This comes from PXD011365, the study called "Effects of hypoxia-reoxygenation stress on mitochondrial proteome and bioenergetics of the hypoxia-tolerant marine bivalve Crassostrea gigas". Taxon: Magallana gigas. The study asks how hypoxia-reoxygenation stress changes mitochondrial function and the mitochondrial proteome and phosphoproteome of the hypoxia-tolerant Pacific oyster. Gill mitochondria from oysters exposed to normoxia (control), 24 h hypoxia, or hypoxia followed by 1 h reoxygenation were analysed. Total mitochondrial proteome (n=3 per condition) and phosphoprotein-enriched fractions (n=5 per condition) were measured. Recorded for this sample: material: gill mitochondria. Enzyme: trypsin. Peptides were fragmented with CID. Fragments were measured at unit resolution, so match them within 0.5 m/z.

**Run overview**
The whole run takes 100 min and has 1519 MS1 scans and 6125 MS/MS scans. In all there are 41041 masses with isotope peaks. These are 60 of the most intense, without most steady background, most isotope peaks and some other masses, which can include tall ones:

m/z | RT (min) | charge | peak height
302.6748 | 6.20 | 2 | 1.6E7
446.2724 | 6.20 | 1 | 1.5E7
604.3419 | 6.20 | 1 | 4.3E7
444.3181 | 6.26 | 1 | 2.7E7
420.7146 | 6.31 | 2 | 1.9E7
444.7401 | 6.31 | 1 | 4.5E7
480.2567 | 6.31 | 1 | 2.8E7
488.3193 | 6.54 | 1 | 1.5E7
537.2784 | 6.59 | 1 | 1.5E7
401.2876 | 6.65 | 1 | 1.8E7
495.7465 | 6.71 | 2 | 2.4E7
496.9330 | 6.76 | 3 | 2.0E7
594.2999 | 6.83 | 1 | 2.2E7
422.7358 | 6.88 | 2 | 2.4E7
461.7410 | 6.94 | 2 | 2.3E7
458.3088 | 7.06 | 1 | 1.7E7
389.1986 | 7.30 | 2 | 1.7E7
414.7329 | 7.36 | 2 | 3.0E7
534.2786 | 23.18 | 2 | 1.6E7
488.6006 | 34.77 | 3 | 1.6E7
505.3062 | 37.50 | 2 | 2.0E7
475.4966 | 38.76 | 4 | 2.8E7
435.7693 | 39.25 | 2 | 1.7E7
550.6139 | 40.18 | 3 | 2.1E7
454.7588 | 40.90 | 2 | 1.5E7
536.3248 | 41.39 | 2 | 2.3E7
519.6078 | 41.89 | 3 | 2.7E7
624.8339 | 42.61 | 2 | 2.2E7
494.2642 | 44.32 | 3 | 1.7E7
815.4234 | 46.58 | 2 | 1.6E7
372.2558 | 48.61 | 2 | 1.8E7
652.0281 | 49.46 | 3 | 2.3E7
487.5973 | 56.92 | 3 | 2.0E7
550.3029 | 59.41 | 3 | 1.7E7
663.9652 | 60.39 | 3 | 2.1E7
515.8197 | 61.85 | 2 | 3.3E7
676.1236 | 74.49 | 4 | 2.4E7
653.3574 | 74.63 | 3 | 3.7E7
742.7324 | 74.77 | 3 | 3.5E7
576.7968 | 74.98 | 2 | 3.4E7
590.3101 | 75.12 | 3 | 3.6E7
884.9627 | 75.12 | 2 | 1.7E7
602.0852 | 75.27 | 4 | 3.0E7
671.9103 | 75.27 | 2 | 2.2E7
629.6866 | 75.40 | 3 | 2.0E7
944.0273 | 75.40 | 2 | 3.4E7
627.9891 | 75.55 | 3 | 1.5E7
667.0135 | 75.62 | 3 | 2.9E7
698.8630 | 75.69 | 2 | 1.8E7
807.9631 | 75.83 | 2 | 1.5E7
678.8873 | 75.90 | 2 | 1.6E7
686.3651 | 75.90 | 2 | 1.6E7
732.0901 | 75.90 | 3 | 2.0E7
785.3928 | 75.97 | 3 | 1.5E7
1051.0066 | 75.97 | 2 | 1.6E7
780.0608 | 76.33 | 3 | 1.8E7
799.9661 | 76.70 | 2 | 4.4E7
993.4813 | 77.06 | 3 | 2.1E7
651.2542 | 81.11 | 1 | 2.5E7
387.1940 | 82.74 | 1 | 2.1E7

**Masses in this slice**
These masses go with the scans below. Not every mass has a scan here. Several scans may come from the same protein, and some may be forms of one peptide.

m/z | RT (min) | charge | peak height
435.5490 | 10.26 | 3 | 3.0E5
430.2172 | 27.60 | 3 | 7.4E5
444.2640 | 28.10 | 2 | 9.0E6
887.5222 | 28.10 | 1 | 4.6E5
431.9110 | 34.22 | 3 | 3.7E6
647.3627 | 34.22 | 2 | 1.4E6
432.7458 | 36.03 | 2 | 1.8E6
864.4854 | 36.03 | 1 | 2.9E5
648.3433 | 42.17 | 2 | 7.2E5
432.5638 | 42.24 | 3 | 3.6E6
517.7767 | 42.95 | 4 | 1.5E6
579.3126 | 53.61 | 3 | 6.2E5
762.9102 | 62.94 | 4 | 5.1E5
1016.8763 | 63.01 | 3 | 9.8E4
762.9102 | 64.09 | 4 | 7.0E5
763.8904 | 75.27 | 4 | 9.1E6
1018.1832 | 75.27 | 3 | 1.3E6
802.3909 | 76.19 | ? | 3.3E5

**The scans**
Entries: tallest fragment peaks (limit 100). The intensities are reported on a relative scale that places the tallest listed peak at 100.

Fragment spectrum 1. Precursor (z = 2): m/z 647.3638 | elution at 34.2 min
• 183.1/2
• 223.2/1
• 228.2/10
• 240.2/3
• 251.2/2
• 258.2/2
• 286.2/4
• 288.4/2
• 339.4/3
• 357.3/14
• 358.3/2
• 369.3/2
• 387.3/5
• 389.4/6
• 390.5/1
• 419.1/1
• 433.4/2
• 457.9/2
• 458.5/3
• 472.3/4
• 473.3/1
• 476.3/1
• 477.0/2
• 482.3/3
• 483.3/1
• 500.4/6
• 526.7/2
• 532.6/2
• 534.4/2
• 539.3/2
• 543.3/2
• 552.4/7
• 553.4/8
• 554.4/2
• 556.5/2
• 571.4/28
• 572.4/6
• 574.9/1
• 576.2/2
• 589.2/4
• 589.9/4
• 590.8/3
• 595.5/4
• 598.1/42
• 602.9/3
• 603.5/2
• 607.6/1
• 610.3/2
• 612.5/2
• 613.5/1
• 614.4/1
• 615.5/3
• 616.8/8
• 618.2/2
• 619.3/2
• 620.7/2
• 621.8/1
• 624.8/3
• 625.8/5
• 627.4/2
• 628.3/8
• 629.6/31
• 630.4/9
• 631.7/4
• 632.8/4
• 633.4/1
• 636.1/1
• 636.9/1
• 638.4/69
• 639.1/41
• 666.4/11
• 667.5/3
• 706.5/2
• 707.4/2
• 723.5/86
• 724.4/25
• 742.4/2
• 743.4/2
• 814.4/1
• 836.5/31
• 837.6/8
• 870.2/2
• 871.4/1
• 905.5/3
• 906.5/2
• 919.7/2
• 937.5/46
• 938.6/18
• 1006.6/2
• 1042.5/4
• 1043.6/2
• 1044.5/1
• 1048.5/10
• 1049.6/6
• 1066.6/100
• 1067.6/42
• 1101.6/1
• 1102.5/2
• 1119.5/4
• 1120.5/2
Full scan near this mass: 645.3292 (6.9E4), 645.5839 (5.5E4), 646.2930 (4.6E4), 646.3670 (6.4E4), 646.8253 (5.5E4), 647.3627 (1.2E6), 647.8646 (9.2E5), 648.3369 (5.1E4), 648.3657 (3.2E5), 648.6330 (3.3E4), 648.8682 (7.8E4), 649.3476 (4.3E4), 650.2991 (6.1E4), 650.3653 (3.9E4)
Fragment ions: b2 = 228.2 | y2 = 288.4 | b3-H2O = 339.4 | b3 = 357.3 | b3 isotope = 358.3 | y3 = 389.4 | y3 isotope = 390.5 | y4 = 552.4 | b5-H2O = 553.4 | b5 = 571.4 | b5 isotope = 572.4 | y10++ = 598.1 | b6 = 628.3 | prec-H2O++ = 638.4 | y5 = 666.4 | y5 isotope = 667.5 | y6 = 723.5 | y7 = 836.5 | y7 isotope = 837.6 | b8 = 905.5 | b8 isotope = 906.5 | y8 = 937.5 | y8 isotope = 938.6 | b9 = 1006.6 | y9-H2O = 1048.5 | y9 = 1066.6 | y9 isotope = 1067.6 | b10 = 1119.5 | b10 isotope = 1120.5
Putative peptide: VKETLGNYTLR - very high, 99%
Source protein: Pyruvate dehydrogenase phosphatase regulatory subunit, mitochondrial (A0A8W8K5Y5, Magallana gigas)

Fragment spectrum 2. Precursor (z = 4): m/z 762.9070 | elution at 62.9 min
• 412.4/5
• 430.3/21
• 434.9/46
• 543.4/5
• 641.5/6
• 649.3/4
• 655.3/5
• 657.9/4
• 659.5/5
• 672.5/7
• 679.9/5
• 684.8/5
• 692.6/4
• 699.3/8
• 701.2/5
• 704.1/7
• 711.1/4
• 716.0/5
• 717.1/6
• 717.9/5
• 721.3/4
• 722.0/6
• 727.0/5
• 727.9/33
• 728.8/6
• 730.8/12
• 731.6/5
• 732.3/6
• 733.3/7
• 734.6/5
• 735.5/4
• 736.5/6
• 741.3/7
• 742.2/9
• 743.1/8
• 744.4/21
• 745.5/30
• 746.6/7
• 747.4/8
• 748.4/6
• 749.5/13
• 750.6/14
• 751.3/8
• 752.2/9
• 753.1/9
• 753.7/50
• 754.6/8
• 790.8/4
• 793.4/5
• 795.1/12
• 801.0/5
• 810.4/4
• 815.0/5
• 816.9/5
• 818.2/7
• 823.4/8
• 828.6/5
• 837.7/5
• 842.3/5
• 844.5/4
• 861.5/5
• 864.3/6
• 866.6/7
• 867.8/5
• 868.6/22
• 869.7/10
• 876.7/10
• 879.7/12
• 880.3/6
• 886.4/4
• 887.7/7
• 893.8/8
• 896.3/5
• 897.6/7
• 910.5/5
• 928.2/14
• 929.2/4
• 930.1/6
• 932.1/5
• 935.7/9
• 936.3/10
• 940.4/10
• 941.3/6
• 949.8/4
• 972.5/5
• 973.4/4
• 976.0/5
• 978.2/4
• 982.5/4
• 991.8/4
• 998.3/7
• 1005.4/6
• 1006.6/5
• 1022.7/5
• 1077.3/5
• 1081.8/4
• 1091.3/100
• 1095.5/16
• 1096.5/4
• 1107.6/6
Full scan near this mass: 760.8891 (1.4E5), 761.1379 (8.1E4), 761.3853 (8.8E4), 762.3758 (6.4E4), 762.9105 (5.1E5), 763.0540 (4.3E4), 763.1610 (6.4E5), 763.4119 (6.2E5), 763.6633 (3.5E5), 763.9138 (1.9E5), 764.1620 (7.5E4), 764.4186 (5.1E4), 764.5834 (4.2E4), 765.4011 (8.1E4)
Fragment ions: y8++ = 434.9 | b19+++ = 727.9 | y13++ = 730.8 | b13++ = 745.5 | b14++ = 795.1 | y8 = 868.6 | y8 isotope = 869.7 | b15++ = 876.7 | y16++ = 879.7 | b16++ = 940.4 | b19++ = 1091.3
Putative peptide: KFPAEVNLYTKPTVYQN[Deamidated]GEPVFIPAPK - high, 90%
Source protein: Pyruvate dehydrogenase phosphatase regulatory subunit, mitochondrial (A0A8W8K5Y5, Magallana gigas)

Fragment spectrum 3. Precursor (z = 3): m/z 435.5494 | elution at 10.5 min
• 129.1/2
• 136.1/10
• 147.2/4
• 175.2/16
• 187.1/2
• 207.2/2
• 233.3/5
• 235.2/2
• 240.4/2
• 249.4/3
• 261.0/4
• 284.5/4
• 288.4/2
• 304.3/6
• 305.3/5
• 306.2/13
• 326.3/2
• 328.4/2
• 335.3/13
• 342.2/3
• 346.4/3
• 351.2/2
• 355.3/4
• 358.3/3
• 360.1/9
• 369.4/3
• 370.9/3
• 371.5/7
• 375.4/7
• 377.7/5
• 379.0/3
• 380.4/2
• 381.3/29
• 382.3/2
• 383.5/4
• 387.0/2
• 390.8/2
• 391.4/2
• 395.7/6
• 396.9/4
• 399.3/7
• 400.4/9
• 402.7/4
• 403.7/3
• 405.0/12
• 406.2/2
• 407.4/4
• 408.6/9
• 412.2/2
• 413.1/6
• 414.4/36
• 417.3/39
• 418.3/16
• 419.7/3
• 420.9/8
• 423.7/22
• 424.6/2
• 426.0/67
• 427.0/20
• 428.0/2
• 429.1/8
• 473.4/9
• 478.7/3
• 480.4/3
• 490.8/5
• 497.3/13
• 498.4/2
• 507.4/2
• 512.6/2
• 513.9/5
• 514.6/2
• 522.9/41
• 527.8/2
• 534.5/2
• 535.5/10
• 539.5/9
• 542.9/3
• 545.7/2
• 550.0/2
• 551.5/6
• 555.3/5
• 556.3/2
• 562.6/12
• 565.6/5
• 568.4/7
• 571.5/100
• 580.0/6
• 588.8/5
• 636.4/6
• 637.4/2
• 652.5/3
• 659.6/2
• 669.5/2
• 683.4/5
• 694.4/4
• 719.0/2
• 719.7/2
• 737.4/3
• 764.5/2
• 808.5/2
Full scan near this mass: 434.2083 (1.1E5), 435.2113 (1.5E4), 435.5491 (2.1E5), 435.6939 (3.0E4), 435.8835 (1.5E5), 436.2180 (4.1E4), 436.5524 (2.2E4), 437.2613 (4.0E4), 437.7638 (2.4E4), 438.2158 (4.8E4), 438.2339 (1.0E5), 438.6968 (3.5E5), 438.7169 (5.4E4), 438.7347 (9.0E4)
Fragment ions: imm Y = 136.1 | y1 = 147.2 | y6++ = 335.3 | b3 or b6-H2O++ = 360.1 | y10+++ = 381.3 | b7++ = 405.0 | y8++ = 473.4 | y4 = 497.3 | y4 isotope = 498.4 | y9++ = 522.9 | y5 = 568.4 | y10++ = 571.5 | b5 = 636.4 | b5 isotope = 637.4 | b6 = 737.4 | b7 = 808.5
Putative peptide: YPVM[Oxidation]ETANVHK - very high, 99%
Source protein: Pyruvate dehydrogenase phosphatase regulatory subunit, mitochondrial (A0A8W8K5Y5, Magallana gigas)

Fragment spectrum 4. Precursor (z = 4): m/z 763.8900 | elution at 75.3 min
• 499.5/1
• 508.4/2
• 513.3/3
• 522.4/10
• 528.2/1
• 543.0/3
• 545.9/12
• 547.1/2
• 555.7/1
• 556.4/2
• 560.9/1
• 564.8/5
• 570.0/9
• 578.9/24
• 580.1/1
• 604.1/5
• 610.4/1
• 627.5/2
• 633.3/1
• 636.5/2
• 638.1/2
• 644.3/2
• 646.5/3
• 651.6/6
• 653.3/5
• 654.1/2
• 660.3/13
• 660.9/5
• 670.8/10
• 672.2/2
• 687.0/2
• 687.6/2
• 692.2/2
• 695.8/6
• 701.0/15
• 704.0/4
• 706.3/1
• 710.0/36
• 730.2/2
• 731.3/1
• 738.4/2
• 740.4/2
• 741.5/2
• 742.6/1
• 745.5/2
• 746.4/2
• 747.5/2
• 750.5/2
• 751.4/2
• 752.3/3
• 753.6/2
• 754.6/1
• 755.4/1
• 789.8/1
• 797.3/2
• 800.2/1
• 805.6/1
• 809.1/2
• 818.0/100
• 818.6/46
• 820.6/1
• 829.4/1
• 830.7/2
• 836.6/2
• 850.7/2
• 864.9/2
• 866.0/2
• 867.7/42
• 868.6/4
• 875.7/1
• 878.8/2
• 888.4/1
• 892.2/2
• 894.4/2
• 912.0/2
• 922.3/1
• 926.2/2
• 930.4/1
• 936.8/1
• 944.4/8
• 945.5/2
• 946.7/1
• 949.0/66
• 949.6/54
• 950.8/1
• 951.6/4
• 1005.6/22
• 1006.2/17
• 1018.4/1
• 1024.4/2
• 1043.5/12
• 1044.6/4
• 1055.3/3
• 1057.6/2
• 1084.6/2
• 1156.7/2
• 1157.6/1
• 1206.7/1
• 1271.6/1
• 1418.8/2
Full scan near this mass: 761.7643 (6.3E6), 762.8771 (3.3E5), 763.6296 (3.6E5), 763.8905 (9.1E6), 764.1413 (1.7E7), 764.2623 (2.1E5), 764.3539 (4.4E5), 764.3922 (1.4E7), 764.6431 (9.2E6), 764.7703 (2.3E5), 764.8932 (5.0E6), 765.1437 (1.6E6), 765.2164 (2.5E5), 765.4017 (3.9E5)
Fragment ions: b10++ = 522.4 | y14+++ = 545.9 | b11-H2O++ = 570.0 | b11++ or y15+++ = 578.9 | b12++ = 660.3 | y17+++ = 670.8 | b13-H2O++ = 701.0 | y18+++ = 704.0 | b13++ = 710.0 | y6 = 752.3 | y14++ = 818.0 | y15++ = 867.7 | b9 = 944.4 | b9 isotope = 945.5 | y16++ = 949.0 | y17++ = 1005.6 | b10 = 1043.5 | b10 isotope = 1044.6 | y18++ = 1055.3 | y9-NH3 = 1084.6 | b11 = 1156.7 | b11 isotope = 1157.6 | b13 = 1418.8
Putative peptide: LTHSGEDGFVLYVPSEYGLHVYETLVK - very high, 99%
Source protein: Pyruvate dehydrogenase phosphatase regulatory subunit, mitochondrial (A0A8W8K5Y5, Magallana gigas)

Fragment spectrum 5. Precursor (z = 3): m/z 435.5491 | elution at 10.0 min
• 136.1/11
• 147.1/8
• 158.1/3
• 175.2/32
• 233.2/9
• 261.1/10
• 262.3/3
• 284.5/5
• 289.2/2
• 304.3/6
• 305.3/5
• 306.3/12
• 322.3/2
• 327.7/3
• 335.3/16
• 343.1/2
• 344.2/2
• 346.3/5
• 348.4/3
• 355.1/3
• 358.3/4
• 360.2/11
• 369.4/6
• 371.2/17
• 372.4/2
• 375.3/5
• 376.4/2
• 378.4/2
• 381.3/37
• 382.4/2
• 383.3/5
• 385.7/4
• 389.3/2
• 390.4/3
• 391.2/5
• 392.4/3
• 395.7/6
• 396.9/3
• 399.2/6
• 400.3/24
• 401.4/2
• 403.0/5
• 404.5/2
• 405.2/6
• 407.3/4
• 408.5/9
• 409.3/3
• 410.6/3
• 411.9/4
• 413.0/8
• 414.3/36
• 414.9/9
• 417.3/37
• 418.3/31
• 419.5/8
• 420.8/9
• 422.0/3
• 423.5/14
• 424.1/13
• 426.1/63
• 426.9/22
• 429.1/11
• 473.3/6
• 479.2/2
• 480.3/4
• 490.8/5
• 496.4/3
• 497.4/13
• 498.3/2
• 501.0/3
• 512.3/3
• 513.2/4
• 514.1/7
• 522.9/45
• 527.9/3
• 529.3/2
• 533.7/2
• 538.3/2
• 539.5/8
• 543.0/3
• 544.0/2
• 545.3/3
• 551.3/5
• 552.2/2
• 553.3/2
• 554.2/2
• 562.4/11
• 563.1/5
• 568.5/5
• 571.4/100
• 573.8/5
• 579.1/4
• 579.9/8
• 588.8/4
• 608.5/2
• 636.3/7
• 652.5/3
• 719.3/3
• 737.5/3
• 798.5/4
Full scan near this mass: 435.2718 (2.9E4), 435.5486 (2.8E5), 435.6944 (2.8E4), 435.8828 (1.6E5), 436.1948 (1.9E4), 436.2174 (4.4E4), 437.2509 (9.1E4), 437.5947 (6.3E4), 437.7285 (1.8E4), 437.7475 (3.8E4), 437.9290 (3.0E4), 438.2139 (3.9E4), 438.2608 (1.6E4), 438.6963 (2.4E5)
Same precursor as scan 3. Recurring here: scan 3's b5, y1, y4, y6++, y9++, y10++ and y10+++.
Fragment ions: imm Y = 136.1 | y1 = 147.1 | a2 = 233.2 | b2 = 261.1 | y6++ = 335.3 | b3 = 360.2 | y10+++ = 381.3 | y3 = 383.3 | y4 = 497.4 | y4 isotope = 498.3 | y9++ = 522.9 | y10-H2O++ = 562.4 | y10++ = 571.4 | b5 = 636.3
Putative peptide: YPVM[Oxidation]ETANVHK - very high, 99%
Source protein: Pyruvate dehydrogenase phosphatase regulatory subunit, mitochondrial (A0A8W8K5Y5, Magallana gigas)

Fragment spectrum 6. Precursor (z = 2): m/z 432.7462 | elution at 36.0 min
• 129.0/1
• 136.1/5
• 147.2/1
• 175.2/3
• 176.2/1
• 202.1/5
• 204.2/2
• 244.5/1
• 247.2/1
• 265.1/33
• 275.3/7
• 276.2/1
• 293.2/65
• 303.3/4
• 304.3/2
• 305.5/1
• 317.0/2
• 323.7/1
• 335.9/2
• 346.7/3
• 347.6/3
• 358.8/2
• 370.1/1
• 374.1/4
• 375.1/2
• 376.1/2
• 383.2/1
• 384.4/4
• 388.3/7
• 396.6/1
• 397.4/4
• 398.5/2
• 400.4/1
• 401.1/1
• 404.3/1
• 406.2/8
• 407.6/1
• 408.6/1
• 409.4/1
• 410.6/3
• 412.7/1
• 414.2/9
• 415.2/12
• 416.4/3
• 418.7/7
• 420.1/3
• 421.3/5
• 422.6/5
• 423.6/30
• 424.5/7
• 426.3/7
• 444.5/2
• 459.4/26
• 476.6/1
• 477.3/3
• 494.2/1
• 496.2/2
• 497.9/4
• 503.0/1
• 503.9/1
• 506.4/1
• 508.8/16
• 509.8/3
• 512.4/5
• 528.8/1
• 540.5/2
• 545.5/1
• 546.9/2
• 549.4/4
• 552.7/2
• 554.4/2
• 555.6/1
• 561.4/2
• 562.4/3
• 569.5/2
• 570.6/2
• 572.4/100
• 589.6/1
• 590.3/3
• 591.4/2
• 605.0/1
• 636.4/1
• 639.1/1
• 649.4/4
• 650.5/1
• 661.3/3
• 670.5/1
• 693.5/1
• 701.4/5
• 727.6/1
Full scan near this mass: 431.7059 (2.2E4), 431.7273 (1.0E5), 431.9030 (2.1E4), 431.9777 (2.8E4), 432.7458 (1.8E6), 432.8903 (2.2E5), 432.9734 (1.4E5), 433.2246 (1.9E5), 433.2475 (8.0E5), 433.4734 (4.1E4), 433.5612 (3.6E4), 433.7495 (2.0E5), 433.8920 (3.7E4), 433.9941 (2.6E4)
Fragment ions: a2 = 265.1 | y3 = 275.3 | b2 = 293.2 | b3 = 406.2 | prec-H2O++ = 423.6 | y5 = 459.4 | b4 = 477.3 | y6-H2O = 554.4 | a5 = 562.4 | y6 = 572.4 | b5 = 590.3 | b6 = 661.3
Putative peptide: YEIAIAGK - very high, 99%
Source protein: Pyruvate dehydrogenase phosphatase regulatory subunit, mitochondrial (A0A8W8K5Y5, Magallana gigas)

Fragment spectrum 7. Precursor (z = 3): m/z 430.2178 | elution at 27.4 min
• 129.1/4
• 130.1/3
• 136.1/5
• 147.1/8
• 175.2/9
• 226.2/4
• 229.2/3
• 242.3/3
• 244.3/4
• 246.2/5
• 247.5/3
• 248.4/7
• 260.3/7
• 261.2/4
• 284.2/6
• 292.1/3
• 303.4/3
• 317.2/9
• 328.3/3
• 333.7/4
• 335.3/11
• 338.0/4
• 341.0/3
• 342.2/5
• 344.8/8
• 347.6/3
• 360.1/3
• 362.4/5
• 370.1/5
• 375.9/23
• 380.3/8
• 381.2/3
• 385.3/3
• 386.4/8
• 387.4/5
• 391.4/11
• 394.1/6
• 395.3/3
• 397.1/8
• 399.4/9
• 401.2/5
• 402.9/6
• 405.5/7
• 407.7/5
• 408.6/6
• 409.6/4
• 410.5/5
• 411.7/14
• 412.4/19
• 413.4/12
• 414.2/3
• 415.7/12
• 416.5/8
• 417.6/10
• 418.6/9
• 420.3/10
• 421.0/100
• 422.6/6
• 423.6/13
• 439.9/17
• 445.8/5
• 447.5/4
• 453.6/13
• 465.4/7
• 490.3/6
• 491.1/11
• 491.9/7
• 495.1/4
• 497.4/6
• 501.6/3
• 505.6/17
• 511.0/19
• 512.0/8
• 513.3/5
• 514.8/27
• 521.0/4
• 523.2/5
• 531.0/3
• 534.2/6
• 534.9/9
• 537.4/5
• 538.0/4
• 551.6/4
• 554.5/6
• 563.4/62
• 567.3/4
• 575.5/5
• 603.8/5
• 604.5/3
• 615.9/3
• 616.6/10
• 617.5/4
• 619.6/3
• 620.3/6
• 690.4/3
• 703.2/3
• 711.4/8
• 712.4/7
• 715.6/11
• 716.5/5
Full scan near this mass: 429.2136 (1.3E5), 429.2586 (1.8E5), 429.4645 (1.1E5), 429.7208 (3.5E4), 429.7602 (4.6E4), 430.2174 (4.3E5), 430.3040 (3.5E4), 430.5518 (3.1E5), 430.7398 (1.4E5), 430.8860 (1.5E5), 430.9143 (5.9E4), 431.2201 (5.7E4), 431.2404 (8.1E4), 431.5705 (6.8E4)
Relative to scan 5, the neutral mass is about 15.99 Da lighter. Recurring here: scan 5's b3, y1, y4 and y6++. Moved by the same mass, divided by the ion's charge: that scan's b5 to 620.3, y9++ to 514.8, y10++ to 563.4.
Fragment ions: y1 = 147.1 | y2 = 284.2 | y6++ = 335.3 | b3 = 360.1 | b8++ = 453.6 | b4 = 491.1 | y4 = 497.4 | y9++ = 514.8 | y10++ = 563.4 | b5 = 620.3
Putative peptide: YPVMETANVHK - very high, 99%
Source protein: Pyruvate dehydrogenase phosphatase regulatory subunit, mitochondrial (A0A8W8K5Y5, Magallana gigas)

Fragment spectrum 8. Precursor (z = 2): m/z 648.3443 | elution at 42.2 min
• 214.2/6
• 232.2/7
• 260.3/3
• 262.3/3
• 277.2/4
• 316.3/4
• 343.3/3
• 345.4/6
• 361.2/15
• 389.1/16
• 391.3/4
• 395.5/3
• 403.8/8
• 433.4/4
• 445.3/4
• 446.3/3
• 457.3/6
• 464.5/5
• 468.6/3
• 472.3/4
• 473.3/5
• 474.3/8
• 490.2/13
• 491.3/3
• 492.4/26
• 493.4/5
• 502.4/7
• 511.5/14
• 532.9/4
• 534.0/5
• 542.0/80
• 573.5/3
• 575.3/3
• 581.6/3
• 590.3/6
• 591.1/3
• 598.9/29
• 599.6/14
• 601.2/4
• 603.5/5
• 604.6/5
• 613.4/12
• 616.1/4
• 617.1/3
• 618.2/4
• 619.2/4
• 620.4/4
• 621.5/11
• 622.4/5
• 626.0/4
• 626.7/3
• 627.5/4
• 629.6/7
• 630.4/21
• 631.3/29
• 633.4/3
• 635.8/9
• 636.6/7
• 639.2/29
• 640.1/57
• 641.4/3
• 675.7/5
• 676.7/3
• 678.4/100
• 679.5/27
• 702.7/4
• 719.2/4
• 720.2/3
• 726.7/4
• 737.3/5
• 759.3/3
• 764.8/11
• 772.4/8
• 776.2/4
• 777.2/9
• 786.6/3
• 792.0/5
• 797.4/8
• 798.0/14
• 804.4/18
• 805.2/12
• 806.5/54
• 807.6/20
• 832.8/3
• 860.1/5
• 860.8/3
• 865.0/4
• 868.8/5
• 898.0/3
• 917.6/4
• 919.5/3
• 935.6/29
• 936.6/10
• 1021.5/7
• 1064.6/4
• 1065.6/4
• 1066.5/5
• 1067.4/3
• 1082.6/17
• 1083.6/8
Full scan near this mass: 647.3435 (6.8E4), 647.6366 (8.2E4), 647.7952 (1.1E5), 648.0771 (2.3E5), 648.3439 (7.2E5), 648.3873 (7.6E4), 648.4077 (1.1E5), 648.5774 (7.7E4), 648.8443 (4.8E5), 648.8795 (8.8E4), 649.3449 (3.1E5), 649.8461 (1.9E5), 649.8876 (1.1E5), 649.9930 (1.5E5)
Fragment ions: y2 = 232.2 | y3 = 345.4 | b3 = 361.2 | b4-H2O = 472.3 | b4-NH3 = 473.3 | y4-H2O = 474.3 | b4 = 490.2 | b4 isotope = 491.3 | y4 = 492.4 | y4 isotope = 493.4 | y9++ = 542.0 | y10++ = 598.9 | y5 = 621.5 | y5 isotope = 622.4 | prec-H2O++ = 639.2 | y6 = 678.4 | y6 isotope = 679.5 | b7 = 804.4 | y7 = 806.5 | y7 isotope = 807.6 | y8-H2O = 917.6 | y8 = 935.6 | y8 isotope = 936.6 | y9 = 1082.6 | y9 isotope = 1083.6
Putative peptide: VNFEKGEFIGR - very high, 99%
Source protein: Pyruvate dehydrogenase phosphatase regulatory subunit, mitochondrial (A0A8W8K5Y5, Magallana gigas)

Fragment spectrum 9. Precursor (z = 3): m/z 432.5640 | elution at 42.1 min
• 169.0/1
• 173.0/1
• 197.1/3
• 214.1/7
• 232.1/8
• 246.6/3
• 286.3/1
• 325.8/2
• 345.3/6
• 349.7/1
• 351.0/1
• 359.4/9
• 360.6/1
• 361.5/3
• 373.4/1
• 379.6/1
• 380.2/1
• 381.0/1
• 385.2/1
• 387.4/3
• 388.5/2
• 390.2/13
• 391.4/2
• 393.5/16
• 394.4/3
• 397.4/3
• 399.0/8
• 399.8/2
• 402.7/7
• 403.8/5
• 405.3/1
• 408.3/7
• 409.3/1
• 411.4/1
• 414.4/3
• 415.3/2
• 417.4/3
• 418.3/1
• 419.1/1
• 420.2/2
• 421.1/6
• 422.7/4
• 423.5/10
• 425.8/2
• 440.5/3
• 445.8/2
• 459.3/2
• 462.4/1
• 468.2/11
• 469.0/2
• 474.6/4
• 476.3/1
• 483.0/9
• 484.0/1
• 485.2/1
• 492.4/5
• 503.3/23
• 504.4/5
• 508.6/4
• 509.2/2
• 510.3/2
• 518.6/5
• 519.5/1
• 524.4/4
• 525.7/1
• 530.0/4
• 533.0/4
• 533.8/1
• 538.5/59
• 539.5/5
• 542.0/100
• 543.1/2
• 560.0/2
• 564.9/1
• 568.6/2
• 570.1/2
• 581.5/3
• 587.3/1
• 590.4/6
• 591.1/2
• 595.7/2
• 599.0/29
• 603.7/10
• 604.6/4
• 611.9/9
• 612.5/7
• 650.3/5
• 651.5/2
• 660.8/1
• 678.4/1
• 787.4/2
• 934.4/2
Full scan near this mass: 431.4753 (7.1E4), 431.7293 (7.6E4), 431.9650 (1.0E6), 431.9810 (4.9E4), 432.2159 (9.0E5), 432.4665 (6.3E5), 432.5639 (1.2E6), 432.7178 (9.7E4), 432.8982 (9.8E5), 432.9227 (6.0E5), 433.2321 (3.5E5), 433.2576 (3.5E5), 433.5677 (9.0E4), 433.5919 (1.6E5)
The same neutral mass as scan 8, in a different charge state and at about the same time. The peaks in common include that scan's y2, y3, y4, y9++ and y10++.
Fragment ions: b2-NH3 = 197.1 | y2 = 232.1 | y3 = 345.3 | b7++ = 402.7 | y8++ = 468.2 | y4 = 492.4 | y9++ = 542.0 | y10++ = 599.0
Putative peptide: VNFEKGEFIGR - very high, 99%
Source protein: Pyruvate dehydrogenase phosphatase regulatory subunit, mitochondrial (A0A8W8K5Y5, Magallana gigas)

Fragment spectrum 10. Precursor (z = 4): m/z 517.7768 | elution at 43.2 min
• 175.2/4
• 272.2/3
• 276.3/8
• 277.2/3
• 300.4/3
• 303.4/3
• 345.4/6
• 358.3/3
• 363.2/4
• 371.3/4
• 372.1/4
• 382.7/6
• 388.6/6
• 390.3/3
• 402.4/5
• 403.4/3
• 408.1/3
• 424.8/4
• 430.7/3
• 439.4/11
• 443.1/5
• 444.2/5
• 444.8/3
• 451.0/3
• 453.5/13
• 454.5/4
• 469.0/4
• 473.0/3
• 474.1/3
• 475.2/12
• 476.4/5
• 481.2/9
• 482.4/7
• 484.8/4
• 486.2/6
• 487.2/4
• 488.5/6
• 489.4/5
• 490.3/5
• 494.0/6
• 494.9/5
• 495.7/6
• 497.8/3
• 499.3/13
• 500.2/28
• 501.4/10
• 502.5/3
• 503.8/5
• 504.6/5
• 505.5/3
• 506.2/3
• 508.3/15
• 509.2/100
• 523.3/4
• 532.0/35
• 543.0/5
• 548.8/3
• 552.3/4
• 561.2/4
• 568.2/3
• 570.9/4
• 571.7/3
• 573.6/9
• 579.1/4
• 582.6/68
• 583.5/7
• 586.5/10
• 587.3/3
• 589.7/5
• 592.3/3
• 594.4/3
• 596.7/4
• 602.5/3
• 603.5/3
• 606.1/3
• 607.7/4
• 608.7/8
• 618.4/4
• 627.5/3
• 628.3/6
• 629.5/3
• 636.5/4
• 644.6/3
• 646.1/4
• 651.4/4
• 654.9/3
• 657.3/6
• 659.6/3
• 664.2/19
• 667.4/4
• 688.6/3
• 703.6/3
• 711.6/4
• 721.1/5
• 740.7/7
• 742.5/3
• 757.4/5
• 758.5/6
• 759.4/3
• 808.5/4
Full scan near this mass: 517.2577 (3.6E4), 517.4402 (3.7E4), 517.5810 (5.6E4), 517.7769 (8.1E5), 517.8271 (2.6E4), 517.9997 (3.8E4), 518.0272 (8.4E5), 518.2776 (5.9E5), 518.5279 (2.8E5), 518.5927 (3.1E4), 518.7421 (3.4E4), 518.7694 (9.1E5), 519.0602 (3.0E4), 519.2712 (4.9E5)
Fragment ions: y1 = 175.2 | b8++ = 453.5 | y7++ or y11-H2O+++ = 475.2 | y11+++ = 481.2 | y12+++ = 500.2 | y8++ = 532.0 | y9-H2O++ = 573.6 | y9++ = 582.6 | b6 = 628.3 | b6 isotope = 629.5 | y10++ = 664.2
Putative peptide: VKETLGNYTLRYPTEQR - high, 95%
Source protein: Pyruvate dehydrogenase phosphatase regulatory subunit, mitochondrial (A0A8W8K5Y5, Magallana gigas)

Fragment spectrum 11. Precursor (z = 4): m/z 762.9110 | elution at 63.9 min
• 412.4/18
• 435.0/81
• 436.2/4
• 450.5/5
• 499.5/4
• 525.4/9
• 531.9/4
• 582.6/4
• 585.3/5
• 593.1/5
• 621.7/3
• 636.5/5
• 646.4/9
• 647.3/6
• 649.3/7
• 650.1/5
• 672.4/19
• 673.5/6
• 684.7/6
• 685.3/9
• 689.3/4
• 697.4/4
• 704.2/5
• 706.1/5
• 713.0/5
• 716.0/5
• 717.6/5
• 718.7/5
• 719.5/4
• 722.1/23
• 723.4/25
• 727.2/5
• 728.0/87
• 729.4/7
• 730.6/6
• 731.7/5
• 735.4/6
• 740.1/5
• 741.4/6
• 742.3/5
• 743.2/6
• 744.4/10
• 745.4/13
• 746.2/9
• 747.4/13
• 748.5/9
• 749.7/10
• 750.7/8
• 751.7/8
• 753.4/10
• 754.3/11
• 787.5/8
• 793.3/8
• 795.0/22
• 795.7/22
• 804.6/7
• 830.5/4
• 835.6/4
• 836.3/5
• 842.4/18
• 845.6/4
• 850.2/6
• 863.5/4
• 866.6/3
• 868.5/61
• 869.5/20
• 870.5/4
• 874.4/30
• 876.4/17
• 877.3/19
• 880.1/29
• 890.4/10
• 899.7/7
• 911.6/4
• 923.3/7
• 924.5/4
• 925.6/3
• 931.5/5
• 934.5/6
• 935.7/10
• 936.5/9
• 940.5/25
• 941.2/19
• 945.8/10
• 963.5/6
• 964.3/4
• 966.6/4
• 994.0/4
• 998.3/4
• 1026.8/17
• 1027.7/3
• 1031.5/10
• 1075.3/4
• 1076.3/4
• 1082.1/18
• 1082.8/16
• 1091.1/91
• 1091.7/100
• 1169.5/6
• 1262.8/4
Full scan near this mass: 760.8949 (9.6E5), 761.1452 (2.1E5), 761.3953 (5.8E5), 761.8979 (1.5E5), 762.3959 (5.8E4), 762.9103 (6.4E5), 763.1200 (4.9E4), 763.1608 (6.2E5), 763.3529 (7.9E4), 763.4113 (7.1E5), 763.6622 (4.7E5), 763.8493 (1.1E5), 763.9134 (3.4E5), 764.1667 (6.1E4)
The same precursor as scan 2. Shared peaks include that scan's b13++, b14++, b15++, b16++, b19++, b19+++, y8 and y8++.
Fragment ions: y4 = 412.4 | y8++ = 435.0 | y5 = 525.4 | b11++ = 646.4 | y6 or b6 = 672.4 | b19+++ = 728.0 | b13++ = 745.4 | b14++ = 795.0 | b22+++ = 842.4 | y8 = 868.5 | y8 isotope = 869.5 | b15++ = 876.4 | b16++ = 940.5 | b18++ = 1026.8 | b19-H2O++ = 1082.1 | b19++ = 1091.1 | y11 = 1169.5
Putative peptide: KFPAEVNLYTKPTVYQN[Deamidated]GEPVFIPAPK - high, 95%
Source protein: Pyruvate dehydrogenase phosphatase regulatory subunit, mitochondrial (A0A8W8K5Y5, Magallana gigas)

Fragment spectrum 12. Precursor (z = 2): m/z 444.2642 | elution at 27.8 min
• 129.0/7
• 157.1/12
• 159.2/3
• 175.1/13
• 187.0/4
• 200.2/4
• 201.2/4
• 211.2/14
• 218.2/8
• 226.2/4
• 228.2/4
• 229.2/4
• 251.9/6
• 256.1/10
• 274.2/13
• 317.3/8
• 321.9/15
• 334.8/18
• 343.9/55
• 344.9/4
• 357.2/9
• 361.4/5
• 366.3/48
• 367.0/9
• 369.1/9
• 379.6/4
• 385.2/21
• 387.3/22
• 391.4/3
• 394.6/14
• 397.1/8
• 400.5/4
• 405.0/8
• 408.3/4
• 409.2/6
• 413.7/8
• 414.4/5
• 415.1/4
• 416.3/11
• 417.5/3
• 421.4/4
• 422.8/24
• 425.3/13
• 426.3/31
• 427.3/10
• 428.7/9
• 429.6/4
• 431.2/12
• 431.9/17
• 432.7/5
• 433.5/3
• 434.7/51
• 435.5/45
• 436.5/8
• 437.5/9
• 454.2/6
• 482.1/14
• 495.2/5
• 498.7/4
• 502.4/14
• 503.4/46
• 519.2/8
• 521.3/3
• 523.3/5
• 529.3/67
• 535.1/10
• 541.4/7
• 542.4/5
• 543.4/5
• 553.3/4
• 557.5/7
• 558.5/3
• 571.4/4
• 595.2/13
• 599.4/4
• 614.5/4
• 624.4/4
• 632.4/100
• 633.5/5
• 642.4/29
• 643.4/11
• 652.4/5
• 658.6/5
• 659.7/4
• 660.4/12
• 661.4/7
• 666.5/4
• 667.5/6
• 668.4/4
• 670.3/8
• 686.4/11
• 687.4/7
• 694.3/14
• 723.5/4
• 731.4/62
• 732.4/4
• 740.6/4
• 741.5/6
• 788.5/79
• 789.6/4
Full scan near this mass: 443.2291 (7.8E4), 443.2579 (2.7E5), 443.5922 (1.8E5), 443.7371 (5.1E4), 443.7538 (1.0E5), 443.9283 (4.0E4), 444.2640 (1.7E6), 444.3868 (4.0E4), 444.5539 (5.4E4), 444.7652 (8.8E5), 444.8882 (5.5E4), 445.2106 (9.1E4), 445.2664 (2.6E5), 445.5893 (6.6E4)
Fragment ions: b2 = 157.1 | y2-NH3 = 201.2 | y2 = 218.2 | a3 = 228.2 | b3 = 256.1 | a4 or y7-H2O++ = 357.2 | y7++ = 366.3 | b4 = 385.2 | y4 = 416.3 | y4 isotope = 417.5 | b5-H2O = 454.2 | y5 = 503.4 | b6-H2O = 553.3 | y6-H2O = 614.5 | y6 = 632.4 | y6 isotope = 633.5 | a7 = 642.4 | b7-H2O = 652.4 | b8-H2O = 723.5 | y7 = 731.4 | y7 isotope = 732.4 | b8 = 741.5 | y8 = 788.5 | y8 isotope = 789.6
Putative peptide: VGVESVVAK - very high, 99%
Source protein: Pyruvate dehydrogenase phosphatase regulatory subunit, mitochondrial (A0A8W8K5Y5, Magallana gigas)

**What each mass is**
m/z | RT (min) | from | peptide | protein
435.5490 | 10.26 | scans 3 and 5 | YPVM[Oxidation]ETANVHK | Pyruvate dehydrogenase phosphatase regulatory subunit, mitochondrial (A0A8W8K5Y5)
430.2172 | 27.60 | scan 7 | YPVMETANVHK | Pyruvate dehydrogenase phosphatase regulatory subunit, mitochondrial (A0A8W8K5Y5)
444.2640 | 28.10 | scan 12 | VGVESVVAK | Pyruvate dehydrogenase phosphatase regulatory subunit, mitochondrial (A0A8W8K5Y5)
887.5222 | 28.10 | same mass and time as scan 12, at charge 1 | VGVESVVAK | Pyruvate dehydrogenase phosphatase regulatory subunit, mitochondrial (A0A8W8K5Y5)
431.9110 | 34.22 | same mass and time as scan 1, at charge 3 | VKETLGNYTLR | Pyruvate dehydrogenase phosphatase regulatory subunit, mitochondrial (A0A8W8K5Y5)
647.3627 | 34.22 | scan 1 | VKETLGNYTLR | Pyruvate dehydrogenase phosphatase regulatory subunit, mitochondrial (A0A8W8K5Y5)
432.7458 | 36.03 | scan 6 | YEIAIAGK | Pyruvate dehydrogenase phosphatase regulatory subunit, mitochondrial (A0A8W8K5Y5)
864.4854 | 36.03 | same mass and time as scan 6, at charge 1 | YEIAIAGK | Pyruvate dehydrogenase phosphatase regulatory subunit, mitochondrial (A0A8W8K5Y5)
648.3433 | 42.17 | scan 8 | VNFEKGEFIGR | Pyruvate dehydrogenase phosphatase regulatory subunit, mitochondrial (A0A8W8K5Y5)
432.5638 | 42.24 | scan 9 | VNFEKGEFIGR | Pyruvate dehydrogenase phosphatase regulatory subunit, mitochondrial (A0A8W8K5Y5)
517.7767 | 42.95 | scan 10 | VKETLGNYTLRYPTEQR | Pyruvate dehydrogenase phosphatase regulatory subunit, mitochondrial (A0A8W8K5Y5)
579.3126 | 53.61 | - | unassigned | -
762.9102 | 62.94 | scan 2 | KFPAEVNLYTKPTVYQN[Deamidated]GEPVFIPAPK | Pyruvate dehydrogenase phosphatase regulatory subunit, mitochondrial (A0A8W8K5Y5)
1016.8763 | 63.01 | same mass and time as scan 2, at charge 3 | KFPAEVNLYTKPTVYQN[Deamidated]GEPVFIPAPK | Pyruvate dehydrogenase phosphatase regulatory subunit, mitochondrial (A0A8W8K5Y5)
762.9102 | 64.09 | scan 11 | KFPAEVNLYTKPTVYQN[Deamidated]GEPVFIPAPK | Pyruvate dehydrogenase phosphatase regulatory subunit, mitochondrial (A0A8W8K5Y5)
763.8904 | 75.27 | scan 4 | LTHSGEDGFVLYVPSEYGLHVYETLVK | Pyruvate dehydrogenase phosphatase regulatory subunit, mitochondrial (A0A8W8K5Y5)
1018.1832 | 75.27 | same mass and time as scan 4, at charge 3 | LTHSGEDGFVLYVPSEYGLHVYETLVK | Pyruvate dehydrogenase phosphatase regulatory subunit, mitochondrial (A0A8W8K5Y5)
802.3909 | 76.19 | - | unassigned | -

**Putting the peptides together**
- Scans 1, 2, 3, 4, 5, 6, 7, 8, 9, 10, 11 and 12: 8 peptides of Pyruvate dehydrogenase phosphatase regulatory subunit, mitochondrial (A0A8W8K5Y5, Magallana gigas). These scans cover residues 225-233, 358-368, 449-465, 688-714, 760-770 and 861-895 of its 896 residues.